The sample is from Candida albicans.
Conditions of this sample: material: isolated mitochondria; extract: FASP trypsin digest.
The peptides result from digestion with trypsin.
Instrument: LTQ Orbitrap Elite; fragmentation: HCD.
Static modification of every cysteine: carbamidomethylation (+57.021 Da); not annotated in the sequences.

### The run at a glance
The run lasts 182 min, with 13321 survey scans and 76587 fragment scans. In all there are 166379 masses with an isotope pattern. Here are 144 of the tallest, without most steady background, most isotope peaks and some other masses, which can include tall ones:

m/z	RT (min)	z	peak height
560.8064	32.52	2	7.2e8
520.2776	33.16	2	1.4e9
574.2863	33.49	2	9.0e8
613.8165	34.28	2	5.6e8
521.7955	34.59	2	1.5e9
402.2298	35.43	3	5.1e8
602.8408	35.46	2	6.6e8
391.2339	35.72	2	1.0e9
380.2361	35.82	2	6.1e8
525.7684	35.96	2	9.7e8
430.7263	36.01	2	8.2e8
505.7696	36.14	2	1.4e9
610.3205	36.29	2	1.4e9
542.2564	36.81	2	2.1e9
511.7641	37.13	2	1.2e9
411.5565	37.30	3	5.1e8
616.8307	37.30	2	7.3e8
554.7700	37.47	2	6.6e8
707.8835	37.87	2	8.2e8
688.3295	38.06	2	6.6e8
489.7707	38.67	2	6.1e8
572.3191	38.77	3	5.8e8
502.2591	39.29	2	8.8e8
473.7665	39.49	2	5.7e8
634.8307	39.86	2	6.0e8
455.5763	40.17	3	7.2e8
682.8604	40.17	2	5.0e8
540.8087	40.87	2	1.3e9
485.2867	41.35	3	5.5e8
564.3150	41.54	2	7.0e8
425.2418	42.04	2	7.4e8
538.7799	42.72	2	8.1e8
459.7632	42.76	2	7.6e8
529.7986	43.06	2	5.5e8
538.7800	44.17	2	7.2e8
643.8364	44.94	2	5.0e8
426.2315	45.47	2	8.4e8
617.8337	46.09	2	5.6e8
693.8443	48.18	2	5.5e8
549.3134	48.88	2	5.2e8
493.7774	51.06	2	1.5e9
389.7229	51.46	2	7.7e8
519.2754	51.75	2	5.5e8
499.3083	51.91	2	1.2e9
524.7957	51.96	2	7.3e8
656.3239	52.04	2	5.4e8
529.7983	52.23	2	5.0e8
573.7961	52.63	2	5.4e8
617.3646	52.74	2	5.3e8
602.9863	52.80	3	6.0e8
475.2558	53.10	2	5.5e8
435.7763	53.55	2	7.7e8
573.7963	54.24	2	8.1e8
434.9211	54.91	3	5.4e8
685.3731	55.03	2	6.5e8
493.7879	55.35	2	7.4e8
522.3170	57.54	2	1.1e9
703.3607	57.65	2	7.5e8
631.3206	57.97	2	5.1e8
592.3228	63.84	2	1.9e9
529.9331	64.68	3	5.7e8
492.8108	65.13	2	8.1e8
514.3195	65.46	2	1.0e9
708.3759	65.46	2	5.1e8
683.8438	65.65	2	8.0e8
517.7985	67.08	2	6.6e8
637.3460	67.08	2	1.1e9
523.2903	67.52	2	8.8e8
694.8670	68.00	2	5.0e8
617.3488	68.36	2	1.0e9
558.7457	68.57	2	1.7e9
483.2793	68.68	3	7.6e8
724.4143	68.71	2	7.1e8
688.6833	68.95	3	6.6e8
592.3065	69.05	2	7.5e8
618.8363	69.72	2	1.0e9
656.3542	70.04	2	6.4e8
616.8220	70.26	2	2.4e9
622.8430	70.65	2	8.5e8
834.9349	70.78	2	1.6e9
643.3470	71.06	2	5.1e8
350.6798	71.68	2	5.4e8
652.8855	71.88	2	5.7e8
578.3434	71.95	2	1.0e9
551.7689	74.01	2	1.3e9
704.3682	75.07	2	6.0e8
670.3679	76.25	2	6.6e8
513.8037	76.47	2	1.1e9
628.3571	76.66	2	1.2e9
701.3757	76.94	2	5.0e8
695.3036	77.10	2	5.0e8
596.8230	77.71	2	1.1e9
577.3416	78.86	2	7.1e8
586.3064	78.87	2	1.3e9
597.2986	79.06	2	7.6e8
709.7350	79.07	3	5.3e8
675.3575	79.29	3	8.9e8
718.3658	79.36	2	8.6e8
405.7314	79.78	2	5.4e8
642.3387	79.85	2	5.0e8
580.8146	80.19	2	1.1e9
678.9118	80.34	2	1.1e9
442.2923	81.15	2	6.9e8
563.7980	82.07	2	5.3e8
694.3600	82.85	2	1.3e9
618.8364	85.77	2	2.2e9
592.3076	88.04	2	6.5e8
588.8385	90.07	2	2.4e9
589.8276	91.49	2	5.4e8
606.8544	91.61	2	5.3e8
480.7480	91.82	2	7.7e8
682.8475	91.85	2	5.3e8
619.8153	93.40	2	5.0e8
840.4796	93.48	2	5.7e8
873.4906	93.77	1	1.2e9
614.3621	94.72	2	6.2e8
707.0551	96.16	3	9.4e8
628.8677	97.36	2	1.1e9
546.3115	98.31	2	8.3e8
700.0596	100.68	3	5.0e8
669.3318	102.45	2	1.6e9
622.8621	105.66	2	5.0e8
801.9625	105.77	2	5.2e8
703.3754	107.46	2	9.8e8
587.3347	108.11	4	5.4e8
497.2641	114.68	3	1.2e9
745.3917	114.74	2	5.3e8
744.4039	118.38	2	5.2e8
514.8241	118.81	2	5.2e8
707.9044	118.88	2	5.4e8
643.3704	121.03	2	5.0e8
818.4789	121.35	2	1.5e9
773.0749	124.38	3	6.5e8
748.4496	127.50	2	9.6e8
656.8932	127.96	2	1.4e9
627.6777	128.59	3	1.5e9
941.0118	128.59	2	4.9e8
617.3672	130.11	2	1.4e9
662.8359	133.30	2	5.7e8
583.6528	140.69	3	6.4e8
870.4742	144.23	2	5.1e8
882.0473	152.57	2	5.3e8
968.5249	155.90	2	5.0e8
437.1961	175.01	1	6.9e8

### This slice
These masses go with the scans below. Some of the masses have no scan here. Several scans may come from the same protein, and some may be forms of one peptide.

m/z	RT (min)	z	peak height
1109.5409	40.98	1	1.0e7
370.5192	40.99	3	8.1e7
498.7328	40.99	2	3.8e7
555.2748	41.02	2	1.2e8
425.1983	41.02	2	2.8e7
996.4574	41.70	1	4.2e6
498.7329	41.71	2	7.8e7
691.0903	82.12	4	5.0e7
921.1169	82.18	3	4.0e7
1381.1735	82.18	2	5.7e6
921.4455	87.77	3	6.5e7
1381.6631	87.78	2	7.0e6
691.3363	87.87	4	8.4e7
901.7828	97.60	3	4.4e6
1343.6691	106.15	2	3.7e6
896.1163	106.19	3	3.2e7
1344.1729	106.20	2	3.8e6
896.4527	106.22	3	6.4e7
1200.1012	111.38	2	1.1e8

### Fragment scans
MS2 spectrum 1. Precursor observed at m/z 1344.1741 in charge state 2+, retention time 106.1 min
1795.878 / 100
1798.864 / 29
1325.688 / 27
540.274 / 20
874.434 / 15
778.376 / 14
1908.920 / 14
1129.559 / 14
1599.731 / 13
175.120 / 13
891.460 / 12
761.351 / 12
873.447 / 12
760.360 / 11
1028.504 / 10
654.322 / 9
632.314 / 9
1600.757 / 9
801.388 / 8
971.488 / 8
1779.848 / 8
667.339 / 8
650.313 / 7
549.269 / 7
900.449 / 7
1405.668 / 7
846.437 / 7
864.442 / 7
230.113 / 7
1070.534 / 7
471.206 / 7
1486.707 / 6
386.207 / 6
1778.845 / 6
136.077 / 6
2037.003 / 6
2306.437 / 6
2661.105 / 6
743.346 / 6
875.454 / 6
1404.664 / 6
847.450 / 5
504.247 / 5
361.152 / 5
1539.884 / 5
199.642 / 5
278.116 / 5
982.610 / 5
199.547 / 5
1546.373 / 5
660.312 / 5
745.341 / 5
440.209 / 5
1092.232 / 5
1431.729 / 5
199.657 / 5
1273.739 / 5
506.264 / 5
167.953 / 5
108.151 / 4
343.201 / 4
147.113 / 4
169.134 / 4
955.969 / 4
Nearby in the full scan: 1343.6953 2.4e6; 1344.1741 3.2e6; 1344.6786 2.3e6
Peptide call: LGTNYTQIPVNCPVTGAVFNPHMR isolated at M+1 [99%]
Source protein: Peroxisomal catalase (CAT1, O13289)
Matched peaks: 136.077 -> Imm-Y; 175.120 -> y1; 230.113 -> int. TQ; 278.116 -> int. NY; 343.201 -> int. TQI; 386.207 -> b4; 471.206 -> int. PVNC; 506.264 -> int. YTQI; 540.274 -> y4; 549.269 -> b5; 632.314 -> b6-H2O; 650.313 -> b6; 654.322 -> y5; 743.346 -> y13^2; 760.360 -> b7-H2O; 761.351 -> b7-NH3; 778.376 -> b7; 801.388 -> y6; 873.447 -> b8-H2O; 874.434 -> b8-NH3; 891.460 -> b8; 900.449 -> y7; 971.488 -> y8; 1028.504 -> y9; 1070.534 -> b10-NH3; 1129.559 -> y10; 1325.688 -> y12; 1599.731 -> y14; 1778.845 -> y16-NH3; 1779.848 -> y16-NH3 M+1; 1795.878 -> y16; 1908.920 -> y17; 2037.003 -> y18

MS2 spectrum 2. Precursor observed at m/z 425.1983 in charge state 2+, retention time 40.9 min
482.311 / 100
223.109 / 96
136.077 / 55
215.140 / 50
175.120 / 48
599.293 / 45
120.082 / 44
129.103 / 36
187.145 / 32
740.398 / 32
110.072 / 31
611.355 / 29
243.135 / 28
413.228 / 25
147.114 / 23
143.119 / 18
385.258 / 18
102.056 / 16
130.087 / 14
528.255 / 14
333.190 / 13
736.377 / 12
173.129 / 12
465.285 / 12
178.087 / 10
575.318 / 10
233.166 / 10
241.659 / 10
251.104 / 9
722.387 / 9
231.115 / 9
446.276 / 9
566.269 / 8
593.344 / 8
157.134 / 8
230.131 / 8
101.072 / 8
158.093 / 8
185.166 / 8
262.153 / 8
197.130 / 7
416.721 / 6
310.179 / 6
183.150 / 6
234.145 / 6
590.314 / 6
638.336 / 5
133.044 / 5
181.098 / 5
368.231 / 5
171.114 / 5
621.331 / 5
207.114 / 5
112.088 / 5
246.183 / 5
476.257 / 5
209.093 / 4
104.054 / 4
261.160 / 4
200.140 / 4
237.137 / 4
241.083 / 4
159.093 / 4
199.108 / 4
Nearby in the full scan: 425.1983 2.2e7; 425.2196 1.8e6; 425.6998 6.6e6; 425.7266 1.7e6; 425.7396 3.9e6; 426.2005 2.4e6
Peptide call: SYADTHR [90%]
Source protein: Peroxisomal catalase (CAT1, O13289)
Matched peaks: 110.072 -> Imm-H; 112.088 -> Imm-R-NH3; 136.077 -> Imm-Y; 158.093 -> y1-NH3; 175.120 -> y1; 223.109 -> a2; 251.104 -> b2; 413.228 -> y3; 528.255 -> y4; 599.293 -> y5

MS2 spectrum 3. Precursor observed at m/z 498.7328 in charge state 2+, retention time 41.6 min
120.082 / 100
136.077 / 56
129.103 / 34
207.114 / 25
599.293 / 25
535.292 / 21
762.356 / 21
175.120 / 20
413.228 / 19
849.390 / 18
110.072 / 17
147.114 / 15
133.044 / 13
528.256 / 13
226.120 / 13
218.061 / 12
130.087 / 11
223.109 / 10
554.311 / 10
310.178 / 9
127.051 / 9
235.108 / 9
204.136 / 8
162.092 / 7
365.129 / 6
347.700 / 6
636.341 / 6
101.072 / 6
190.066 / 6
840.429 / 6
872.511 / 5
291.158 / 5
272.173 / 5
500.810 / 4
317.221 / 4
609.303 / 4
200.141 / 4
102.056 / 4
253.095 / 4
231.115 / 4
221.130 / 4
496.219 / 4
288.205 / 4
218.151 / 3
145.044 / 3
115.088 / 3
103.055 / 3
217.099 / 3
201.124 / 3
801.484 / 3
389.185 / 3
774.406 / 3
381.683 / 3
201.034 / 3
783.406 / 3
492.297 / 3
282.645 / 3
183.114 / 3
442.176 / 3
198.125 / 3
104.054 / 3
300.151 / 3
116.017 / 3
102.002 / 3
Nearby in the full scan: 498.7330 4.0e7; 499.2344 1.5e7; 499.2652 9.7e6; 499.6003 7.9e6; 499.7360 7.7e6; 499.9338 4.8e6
Relative to scan 2, this peptide measures about 147.07 Da heavier. Recurring here: scan 2's y1, y3, y4 and y5.
Peptide call: FSYADTHR [99%]
Source protein: Peroxisomal catalase (CAT1, O13289)
Matched peaks: 110.072 -> Imm-H; 120.082 -> Imm-F; 136.077 -> Imm-Y; 175.120 -> y1; 207.114 -> a2; 217.099 -> b2-H2O; 235.108 -> b2; 300.151 -> y5^2; 381.683 -> y6^2; 413.228 -> y3; 528.256 -> y4; 599.293 -> y5; 762.356 -> y6; 849.390 -> y7

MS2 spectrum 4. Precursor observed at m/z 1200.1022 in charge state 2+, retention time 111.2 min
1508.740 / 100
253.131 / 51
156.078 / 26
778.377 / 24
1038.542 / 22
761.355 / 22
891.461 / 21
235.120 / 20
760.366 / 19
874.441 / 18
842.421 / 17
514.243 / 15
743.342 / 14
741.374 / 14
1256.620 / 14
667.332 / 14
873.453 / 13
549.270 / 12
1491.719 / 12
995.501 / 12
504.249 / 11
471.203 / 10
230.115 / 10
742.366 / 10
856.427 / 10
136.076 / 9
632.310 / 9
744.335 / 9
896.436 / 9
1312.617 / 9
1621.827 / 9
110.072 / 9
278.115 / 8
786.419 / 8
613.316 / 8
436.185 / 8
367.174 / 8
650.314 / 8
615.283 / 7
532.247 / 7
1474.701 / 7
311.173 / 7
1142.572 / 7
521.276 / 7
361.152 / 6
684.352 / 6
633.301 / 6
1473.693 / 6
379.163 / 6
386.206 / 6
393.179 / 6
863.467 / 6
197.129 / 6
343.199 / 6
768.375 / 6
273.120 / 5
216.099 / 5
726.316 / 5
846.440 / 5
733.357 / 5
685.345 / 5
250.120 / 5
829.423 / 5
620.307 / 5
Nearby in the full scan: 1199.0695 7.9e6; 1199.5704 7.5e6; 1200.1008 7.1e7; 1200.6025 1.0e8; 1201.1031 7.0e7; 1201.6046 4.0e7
Peptide call: LGTNYTQIPVNCPVTGAVFNPH [99%]
Source protein: Peroxisomal catalase (CAT1, O13289)
Matched peaks: 110.072 -> Imm-H; 136.076 -> Imm-Y; 156.078 -> y1; 197.129 -> int. PV; 216.099 -> int. TN; 230.115 -> int. TQ; 235.120 -> y2-H2O; 250.120 -> int. NY-CO; 253.131 -> y2; 273.120 -> int. GTN; 278.115 -> int. NY; 311.173 -> int. PVN; 343.199 -> int. TQI; 361.152 -> int. TNY-H2O; 367.174 -> y3; 379.163 -> int. TNY; 386.206 -> b4; 393.179 -> int. YTQ; 436.185 -> int. GTNY; 471.203 -> int. PVNC; 514.243 -> y4; 521.276 -> a5; 532.247 -> b5-NH3; 549.270 -> b5; 613.316 -> y5; 632.310 -> b6-H2O; 650.314 -> b6; 684.352 -> y6; 741.374 -> y7; 760.366 -> b7-H2O; 761.355 -> b7-NH3; 778.377 -> b7; 842.421 -> y8; 863.467 -> a8; 873.453 -> b8-H2O; 874.441 -> b8-NH3; 891.461 -> b8; 1038.542 -> y10; 1312.617 -> y12; 1491.719 -> y14-NH3; 1508.740 -> y14; 1621.827 -> y15

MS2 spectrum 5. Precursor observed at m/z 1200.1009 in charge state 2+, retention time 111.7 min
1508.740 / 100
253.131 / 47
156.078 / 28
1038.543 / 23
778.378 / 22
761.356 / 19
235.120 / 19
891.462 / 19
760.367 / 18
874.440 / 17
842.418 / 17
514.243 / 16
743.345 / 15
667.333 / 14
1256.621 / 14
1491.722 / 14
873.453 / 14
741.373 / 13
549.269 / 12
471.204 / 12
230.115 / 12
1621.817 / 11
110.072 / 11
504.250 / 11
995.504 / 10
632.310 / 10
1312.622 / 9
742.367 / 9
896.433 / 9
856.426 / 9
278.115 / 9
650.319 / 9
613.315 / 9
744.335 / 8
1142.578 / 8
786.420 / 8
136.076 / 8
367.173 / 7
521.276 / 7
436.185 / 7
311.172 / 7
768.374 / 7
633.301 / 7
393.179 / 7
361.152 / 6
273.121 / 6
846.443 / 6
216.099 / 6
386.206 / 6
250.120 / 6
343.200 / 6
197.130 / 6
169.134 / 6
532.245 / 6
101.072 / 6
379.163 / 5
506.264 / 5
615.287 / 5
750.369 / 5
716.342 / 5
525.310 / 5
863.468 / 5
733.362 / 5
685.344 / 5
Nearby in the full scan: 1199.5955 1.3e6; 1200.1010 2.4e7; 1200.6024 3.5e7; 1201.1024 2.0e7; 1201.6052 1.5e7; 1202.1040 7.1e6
The same precursor as scan 4. The peaks in common include that scan's y4, y5, y7, y8, y10, y12, y14 and y15.
Peptide call: LGTNYTQIPVNCPVTGAVFNPH [99%]
Source protein: Peroxisomal catalase (CAT1, O13289)
Matched peaks: 101.072 -> Imm-Q; 110.072 -> Imm-H; 136.076 -> Imm-Y; 156.078 -> y1; 169.134 -> int. PV-CO; 197.130 -> int. PV; 216.099 -> int. TN; 230.115 -> int. TQ; 235.120 -> y2-H2O; 250.120 -> int. NY-CO; 253.131 -> y2; 273.121 -> int. GTN; 278.115 -> int. NY; 311.172 -> int. PVN; 343.200 -> int. TQI; 361.152 -> int. TNY-H2O; 367.173 -> y3; 379.163 -> int. TNY; 386.206 -> b4; 393.179 -> int. YTQ; 436.185 -> int. GTNY; 471.204 -> int. PVNC; 506.264 -> int. YTQI; 514.243 -> y4; 521.276 -> a5; 525.310 -> int. PVTGAV; 532.245 -> b5-NH3; 549.269 -> b5; 613.315 -> y5; 632.310 -> b6-H2O; 650.319 -> b6; 741.373 -> y7; 760.367 -> b7-H2O; 761.356 -> b7-NH3; 778.378 -> b7; 842.418 -> y8; 863.468 -> a8; 873.453 -> b8-H2O; 874.440 -> b8-NH3; 891.462 -> b8; 1038.543 -> y10; 1312.622 -> y12; 1491.722 -> y14-NH3; 1508.740 -> y14; 1621.817 -> y15

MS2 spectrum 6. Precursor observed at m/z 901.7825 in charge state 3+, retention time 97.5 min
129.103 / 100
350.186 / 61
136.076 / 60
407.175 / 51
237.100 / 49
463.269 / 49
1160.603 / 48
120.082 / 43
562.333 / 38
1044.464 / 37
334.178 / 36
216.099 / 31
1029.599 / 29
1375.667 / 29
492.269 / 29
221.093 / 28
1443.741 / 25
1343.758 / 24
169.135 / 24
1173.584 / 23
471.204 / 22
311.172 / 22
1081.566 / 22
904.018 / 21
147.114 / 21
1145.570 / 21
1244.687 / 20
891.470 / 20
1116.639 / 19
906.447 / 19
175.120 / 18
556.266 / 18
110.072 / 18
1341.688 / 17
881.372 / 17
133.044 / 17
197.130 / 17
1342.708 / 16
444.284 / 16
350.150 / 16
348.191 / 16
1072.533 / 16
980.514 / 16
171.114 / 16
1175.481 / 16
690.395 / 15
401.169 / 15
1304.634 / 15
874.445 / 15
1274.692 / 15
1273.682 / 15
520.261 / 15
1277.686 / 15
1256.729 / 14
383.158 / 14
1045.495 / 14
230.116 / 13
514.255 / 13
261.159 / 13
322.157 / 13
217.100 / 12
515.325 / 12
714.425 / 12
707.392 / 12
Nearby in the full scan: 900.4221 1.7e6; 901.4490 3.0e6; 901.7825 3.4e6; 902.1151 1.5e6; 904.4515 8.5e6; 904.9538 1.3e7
Peptide call: LGTNYTQIPVNCPVTGAVFNPHM[+15.9949]R isolated at M+1 [75%]
Source protein: Peroxisomal catalase (CAT1, O13289), if the peptide is right
Matched peaks: 110.072 -> Imm-H; 120.082 -> Imm-F; 133.044 -> Imm-C(cam); 136.076 -> Imm-Y; 171.114 -> b2; 175.120 -> y1; 230.116 -> y3^2; 322.157 -> y2; 492.269 -> y4-CH4SO; 514.255 -> y9-NH3^2; 556.266 -> y4; 874.445 -> b8-NH3; 891.470 -> b8; 906.447 -> y16^2; 980.514 -> y9-CH4SO; 1081.566 -> y10-CH4SO; 1145.570 -> y10; 1277.686 -> y12-CH4SO; 1341.688 -> y12

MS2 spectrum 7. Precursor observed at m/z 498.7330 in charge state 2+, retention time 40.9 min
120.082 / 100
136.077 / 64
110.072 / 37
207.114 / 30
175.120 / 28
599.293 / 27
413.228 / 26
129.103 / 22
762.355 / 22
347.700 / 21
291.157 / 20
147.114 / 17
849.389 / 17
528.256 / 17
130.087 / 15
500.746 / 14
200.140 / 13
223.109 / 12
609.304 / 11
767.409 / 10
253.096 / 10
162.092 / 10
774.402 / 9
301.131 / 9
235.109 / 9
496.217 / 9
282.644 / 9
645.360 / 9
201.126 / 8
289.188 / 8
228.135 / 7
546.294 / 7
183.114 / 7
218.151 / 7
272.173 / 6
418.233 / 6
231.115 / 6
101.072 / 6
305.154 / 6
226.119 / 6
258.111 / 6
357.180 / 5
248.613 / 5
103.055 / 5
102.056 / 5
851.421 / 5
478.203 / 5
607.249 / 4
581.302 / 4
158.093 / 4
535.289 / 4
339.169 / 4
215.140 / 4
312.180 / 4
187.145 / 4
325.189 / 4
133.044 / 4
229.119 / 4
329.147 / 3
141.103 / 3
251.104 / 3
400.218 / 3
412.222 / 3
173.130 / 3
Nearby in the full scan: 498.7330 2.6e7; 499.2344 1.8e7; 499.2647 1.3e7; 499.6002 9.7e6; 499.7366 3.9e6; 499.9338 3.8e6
Same precursor as scan 3. The peaks in common include that scan's b2, y1, y3, y4, y5, y6 and y7.
Peptide call: FSYADTHR [99%]
Source protein: Peroxisomal catalase (CAT1, O13289)
Matched peaks: 110.072 -> Imm-H; 120.082 -> Imm-F; 136.077 -> Imm-Y; 158.093 -> y1-NH3; 175.120 -> y1; 207.114 -> a2; 223.109 -> int. SY-CO; 235.109 -> b2; 251.104 -> int. SY; 312.180 -> y2; 413.228 -> y3; 528.256 -> y4; 599.293 -> y5; 762.355 -> y6; 849.389 -> y7

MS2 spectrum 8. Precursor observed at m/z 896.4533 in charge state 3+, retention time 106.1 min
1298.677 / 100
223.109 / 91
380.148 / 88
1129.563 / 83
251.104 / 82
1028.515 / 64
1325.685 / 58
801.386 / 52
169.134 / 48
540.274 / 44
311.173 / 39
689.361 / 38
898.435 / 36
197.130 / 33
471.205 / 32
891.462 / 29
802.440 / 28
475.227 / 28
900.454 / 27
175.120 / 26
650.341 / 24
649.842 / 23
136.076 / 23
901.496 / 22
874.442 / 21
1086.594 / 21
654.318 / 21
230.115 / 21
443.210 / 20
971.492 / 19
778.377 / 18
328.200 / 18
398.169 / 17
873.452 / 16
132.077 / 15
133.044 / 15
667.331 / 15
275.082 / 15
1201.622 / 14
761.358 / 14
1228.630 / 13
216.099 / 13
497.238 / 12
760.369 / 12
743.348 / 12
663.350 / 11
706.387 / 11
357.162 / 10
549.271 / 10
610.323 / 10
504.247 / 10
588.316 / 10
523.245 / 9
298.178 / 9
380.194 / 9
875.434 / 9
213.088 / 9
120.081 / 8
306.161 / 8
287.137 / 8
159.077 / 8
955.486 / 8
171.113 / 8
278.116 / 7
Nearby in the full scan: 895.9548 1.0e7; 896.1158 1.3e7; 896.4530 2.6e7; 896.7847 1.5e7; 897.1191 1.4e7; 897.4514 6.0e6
Peptide call: LGTNYTQIPVNCPVTGAVFNPHMR isolated at M+1 [99%]
Source protein: Peroxisomal catalase (CAT1, O13289)
Matched peaks: 120.081 -> Imm-F; 133.044 -> Imm-C(cam); 136.076 -> Imm-Y; 159.077 -> int. GT; 169.134 -> int. PV-CO; 171.113 -> b2; 175.120 -> y1; 197.130 -> int. PV; 216.099 -> int. TN; 230.115 -> int. TQ; 275.082 -> int. NC; 278.116 -> int. NY; 298.178 -> int. PVT; 306.161 -> y2; 311.173 -> int. PVN; 357.162 -> int. CPV; 471.205 -> int. PVNC; 523.245 -> y4-NH3; 540.274 -> y4; 549.271 -> b5; 654.318 -> y5; 663.350 -> y12^2; 667.331 -> int. PVNCPV; 760.369 -> b7-H2O; 761.358 -> b7-NH3; 778.377 -> b7; 801.386 -> y6; 873.452 -> b8-H2O; 874.442 -> b8-NH3; 891.462 -> b8; 900.454 -> y7; 971.492 -> y8; 1028.515 -> y9; 1129.563 -> y10; 1201.622 -> b11; 1228.630 -> y11; 1325.685 -> y12

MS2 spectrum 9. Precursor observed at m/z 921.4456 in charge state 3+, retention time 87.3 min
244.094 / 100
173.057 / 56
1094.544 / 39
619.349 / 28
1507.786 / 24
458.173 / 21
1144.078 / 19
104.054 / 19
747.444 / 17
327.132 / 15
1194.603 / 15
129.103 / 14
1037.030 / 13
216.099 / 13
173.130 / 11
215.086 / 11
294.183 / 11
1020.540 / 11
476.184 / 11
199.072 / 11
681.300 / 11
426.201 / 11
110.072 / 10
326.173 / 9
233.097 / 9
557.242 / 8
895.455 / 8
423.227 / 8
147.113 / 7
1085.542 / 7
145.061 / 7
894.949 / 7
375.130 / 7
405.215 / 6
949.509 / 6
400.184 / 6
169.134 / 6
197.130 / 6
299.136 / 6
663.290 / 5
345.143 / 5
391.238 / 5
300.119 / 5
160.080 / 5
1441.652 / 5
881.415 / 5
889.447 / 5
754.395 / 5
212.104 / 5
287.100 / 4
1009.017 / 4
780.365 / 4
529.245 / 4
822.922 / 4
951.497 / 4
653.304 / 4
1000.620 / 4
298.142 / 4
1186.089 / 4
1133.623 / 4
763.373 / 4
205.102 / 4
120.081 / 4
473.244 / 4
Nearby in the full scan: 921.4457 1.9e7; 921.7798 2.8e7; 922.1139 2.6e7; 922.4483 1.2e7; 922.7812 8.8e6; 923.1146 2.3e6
Peptide call: DGAMTVN[+0.9840]GNLGSHPNYLASDKPVEFK [95%]
Source protein: Peroxisomal catalase (CAT1, O13289)
Matched peaks: 104.054 -> Imm-M; 110.072 -> Imm-H; 120.081 -> Imm-F; 129.103 -> y1-H2O; 145.061 -> a2; 147.113 -> y1; 169.134 -> int. PV-CO; 173.057 -> b2; 197.130 -> int. PV; 205.102 -> int. MT-CO; 212.104 -> int. PN; 215.086 -> int. MT-H2O; 216.099 -> a3; 233.097 -> int. MT; 244.094 -> b3; 287.100 -> int. N[+0.9840]GN; 294.183 -> y2; 326.173 -> int. PVE; 400.184 -> int. N[+0.9840]GNL; 405.215 -> y3-H2O; 423.227 -> y3; 458.173 -> b5-H2O; 473.244 -> int. PVEF; 476.184 -> b5; 557.242 -> b6-H2O; 619.349 -> y5; 747.444 -> y6; 754.395 -> y13^2; 822.922 -> y14^2; 894.949 -> y16^2; 895.455 -> y16^2 M+1; 949.509 -> y8; 951.497 -> y17^2; 1020.540 -> y9; 1037.030 -> y19^2; 1085.542 -> y20-H2O^2; 1094.544 -> y20^2; 1133.623 -> y10; 1144.078 -> y21^2; 1186.089 -> y22-NH3^2; 1194.603 -> y22^2; 1507.786 -> y13

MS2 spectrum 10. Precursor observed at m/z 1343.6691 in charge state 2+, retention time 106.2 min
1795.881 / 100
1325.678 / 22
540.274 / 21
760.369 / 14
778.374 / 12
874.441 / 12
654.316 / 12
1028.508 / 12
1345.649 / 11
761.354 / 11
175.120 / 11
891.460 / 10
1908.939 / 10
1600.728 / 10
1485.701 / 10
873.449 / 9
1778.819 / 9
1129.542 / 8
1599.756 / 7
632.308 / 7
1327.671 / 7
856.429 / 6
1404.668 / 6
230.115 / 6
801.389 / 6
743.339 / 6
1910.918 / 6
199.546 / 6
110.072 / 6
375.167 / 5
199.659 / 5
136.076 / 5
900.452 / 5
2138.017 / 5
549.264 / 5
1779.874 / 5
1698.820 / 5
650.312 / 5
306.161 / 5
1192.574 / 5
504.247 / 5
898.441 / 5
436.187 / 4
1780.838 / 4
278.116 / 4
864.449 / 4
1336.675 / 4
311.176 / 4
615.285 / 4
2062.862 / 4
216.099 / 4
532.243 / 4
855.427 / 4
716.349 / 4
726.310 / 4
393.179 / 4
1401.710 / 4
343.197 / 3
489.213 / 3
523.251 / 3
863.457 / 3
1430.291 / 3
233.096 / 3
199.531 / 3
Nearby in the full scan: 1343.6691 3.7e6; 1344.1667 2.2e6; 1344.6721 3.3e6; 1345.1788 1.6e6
Against scan 4, this peptide measures about 287.13 Da heavier. Shared peaks include that scan's b5, b6, b7 and b8. Shifted by that mass: that scan's y2 to 540.274 (y4 here), y3 to 654.316 (y5 here), y4 to 801.389 (y6 here), y5 to 900.452 (y7 here), y7 to 1028.508 (y9 here).
Peptide call: LGTNYTQIPVNCPVTGAVFNPHMR [99%]
Source protein: Peroxisomal catalase (CAT1, O13289)
Matched peaks: 110.072 -> Imm-H; 136.076 -> Imm-Y; 175.120 -> y1; 216.099 -> int. TN; 230.115 -> int. TQ; 278.116 -> int. NY; 306.161 -> y2; 343.197 -> int. TQI; 375.167 -> int. YTQ-H2O; 393.179 -> int. YTQ; 523.251 -> y4-NH3; 532.243 -> b5-NH3; 540.274 -> y4; 549.264 -> b5; 632.308 -> b6-H2O; 650.312 -> b6; 654.316 -> y5; 760.369 -> b7-H2O; 761.354 -> b7-NH3; 778.374 -> b7; 801.389 -> y6; 863.457 -> a8; 873.449 -> b8-H2O; 874.441 -> b8-NH3; 891.460 -> b8; 898.441 -> y16^2; 900.452 -> y7; 1028.508 -> y9; 1129.542 -> y10; 1325.678 -> y12; 1485.701 -> y13; 1599.756 -> y14; 1698.820 -> y15; 1778.819 -> y16-NH3; 1795.881 -> y16; 1908.939 -> y17

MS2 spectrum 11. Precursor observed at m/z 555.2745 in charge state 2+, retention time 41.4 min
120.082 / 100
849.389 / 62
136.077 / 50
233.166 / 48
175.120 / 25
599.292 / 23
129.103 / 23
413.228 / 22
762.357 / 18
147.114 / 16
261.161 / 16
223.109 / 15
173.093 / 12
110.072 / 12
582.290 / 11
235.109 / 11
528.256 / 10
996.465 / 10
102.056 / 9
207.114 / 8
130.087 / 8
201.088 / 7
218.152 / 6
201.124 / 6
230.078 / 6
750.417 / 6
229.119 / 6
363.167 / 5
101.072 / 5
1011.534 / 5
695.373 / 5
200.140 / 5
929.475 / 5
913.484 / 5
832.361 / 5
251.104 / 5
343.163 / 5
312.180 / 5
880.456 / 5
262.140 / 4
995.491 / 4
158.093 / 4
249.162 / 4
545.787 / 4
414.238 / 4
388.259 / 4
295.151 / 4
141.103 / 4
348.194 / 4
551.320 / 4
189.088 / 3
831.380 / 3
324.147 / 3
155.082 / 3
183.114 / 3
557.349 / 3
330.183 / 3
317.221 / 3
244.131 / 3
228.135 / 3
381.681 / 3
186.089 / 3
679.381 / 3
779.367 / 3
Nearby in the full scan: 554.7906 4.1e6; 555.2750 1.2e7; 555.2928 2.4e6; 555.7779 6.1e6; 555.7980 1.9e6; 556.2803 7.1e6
Against scan 7, the neutral mass is about 113.08 Da heavier. The two peak together, so the shorter may have broken off the longer in the ion source. Recurring here: that scan's y1, y2, y3, y4, y5, y6 and y7. Moved by the same mass: scan 7's b2 to 348.194 (b3 here).
Peptide call: LFSYADTHR [99%]
Source protein: Peroxisomal catalase (CAT1, O13289)
Matched peaks: 110.072 -> Imm-H; 120.082 -> Imm-F; 136.077 -> Imm-Y; 158.093 -> y1-NH3; 175.120 -> y1; 207.114 -> int. FS-CO; 223.109 -> int. SY-CO; 233.166 -> a2; 235.109 -> int. FS; 251.104 -> int. SY; 261.161 -> b2; 295.151 -> y2-NH3; 312.180 -> y2; 330.183 -> b3-H2O; 348.194 -> b3; 381.681 -> y6^2; 413.228 -> y3; 528.256 -> y4; 582.290 -> b5; 599.292 -> y5; 762.357 -> y6; 831.380 -> y7-H2O; 832.361 -> y7-NH3; 849.389 -> y7; 996.465 -> y8

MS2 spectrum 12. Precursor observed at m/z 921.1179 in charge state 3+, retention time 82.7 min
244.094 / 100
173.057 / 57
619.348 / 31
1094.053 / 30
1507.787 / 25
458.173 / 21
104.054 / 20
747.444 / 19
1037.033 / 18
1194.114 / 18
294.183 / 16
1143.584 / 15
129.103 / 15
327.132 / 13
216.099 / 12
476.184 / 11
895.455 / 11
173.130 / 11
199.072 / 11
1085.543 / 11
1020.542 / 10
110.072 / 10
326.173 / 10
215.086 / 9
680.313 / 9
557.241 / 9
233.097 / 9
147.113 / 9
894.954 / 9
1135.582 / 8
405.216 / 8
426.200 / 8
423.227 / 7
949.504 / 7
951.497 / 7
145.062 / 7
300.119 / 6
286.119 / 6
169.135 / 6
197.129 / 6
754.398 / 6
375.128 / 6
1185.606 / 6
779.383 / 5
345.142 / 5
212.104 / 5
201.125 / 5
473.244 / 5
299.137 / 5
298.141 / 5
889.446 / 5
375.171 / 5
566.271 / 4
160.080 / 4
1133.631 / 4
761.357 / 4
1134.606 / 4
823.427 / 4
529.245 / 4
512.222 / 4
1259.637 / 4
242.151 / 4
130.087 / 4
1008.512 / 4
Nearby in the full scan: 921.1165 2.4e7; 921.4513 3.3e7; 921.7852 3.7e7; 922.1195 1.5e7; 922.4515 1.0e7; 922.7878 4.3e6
Compared with scan 9, the neutral mass is about 0.98 Da lighter. Recurring here: that scan's y8, y9, y10, y13, y13^2, y16^2, y17^2 and y19^2. Moved by the same mass, divided by the ion's charge: scan 9's y20^2 to 1094.053, y21^2 to 1143.584, y22^2 to 1194.114.
Peptide call: DGAMTVNGNLGSHPNYLASDKPVEFK [99%]
Source protein: Peroxisomal catalase (CAT1, O13289)
Matched peaks: 104.054 -> Imm-M; 110.072 -> Imm-H; 129.103 -> y1-H2O; 130.087 -> y1-NH3; 145.062 -> a2; 147.113 -> y1; 169.135 -> int. PV-CO; 173.057 -> b2; 173.130 -> int. TV-CO; 197.129 -> int. PV; 201.125 -> int. TV; 212.104 -> int. PN; 215.086 -> int. MT-H2O; 216.099 -> a3; 233.097 -> int. MT; 244.094 -> b3; 294.183 -> y2; 326.173 -> int. PVE; 375.171 -> int. PNY; 405.216 -> y3-H2O; 423.227 -> y3; 458.173 -> b5-H2O; 473.244 -> int. PVEF; 476.184 -> b5; 557.241 -> b6-H2O; 619.348 -> y5; 747.444 -> y6; 754.398 -> y13^2; 894.954 -> y16^2; 895.455 -> y16^2 M+1; 949.504 -> y8; 951.497 -> y17^2; 1008.512 -> y18^2; 1020.542 -> y9; 1037.033 -> y19^2; 1085.543 -> y20-NH3^2; 1094.053 -> y20^2; 1133.631 -> y10; 1143.584 -> y21^2; 1185.606 -> y22-NH3^2; 1194.114 -> y22^2; 1259.637 -> y23^2; 1507.787 -> y13

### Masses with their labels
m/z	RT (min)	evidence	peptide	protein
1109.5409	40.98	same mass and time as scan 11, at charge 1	LFSYADTHR	CAT1
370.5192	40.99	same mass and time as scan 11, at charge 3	LFSYADTHR	CAT1
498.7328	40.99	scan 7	FSYADTHR	CAT1
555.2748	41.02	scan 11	LFSYADTHR	CAT1
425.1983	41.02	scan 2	SYADTHR	CAT1
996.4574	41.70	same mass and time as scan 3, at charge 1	FSYADTHR	CAT1
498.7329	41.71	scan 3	FSYADTHR	CAT1
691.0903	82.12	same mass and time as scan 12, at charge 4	DGAMTVNGNLGSHPNYLASDKPVEFK	CAT1
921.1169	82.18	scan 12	DGAMTVNGNLGSHPNYLASDKPVEFK	CAT1
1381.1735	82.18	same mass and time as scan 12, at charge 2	DGAMTVNGNLGSHPNYLASDKPVEFK	CAT1
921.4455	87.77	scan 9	DGAMTVN[+0.9840]GNLGSHPNYLASDKPVEFK	CAT1
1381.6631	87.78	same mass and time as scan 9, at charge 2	DGAMTVN[+0.9840]GNLGSHPNYLASDKPVEFK	CAT1
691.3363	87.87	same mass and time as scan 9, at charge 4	DGAMTVN[+0.9840]GNLGSHPNYLASDKPVEFK	CAT1
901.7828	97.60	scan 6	LGTNYTQIPVNCPVTGAVFNPHM[+15.9949]R isolated at M+1 (uncertain)	CAT1, if the peptide is right
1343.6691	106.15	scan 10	LGTNYTQIPVNCPVTGAVFNPHMR	CAT1
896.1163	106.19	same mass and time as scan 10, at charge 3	LGTNYTQIPVNCPVTGAVFNPHMR	CAT1
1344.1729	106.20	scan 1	LGTNYTQIPVNCPVTGAVFNPHMR isolated at M+1	CAT1
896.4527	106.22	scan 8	LGTNYTQIPVNCPVTGAVFNPHMR isolated at M+1	CAT1
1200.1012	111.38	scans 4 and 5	LGTNYTQIPVNCPVTGAVFNPH	CAT1

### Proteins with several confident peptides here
- Scans 1, 2, 3, 4, 5, 7, 8, 9, 10, 11 and 12: 6 peptides of Peroxisomal catalase (CAT1, O13289). These scans cover residues 333-341 and 344-393 of its 485 residues. Scan 6 may belong here too.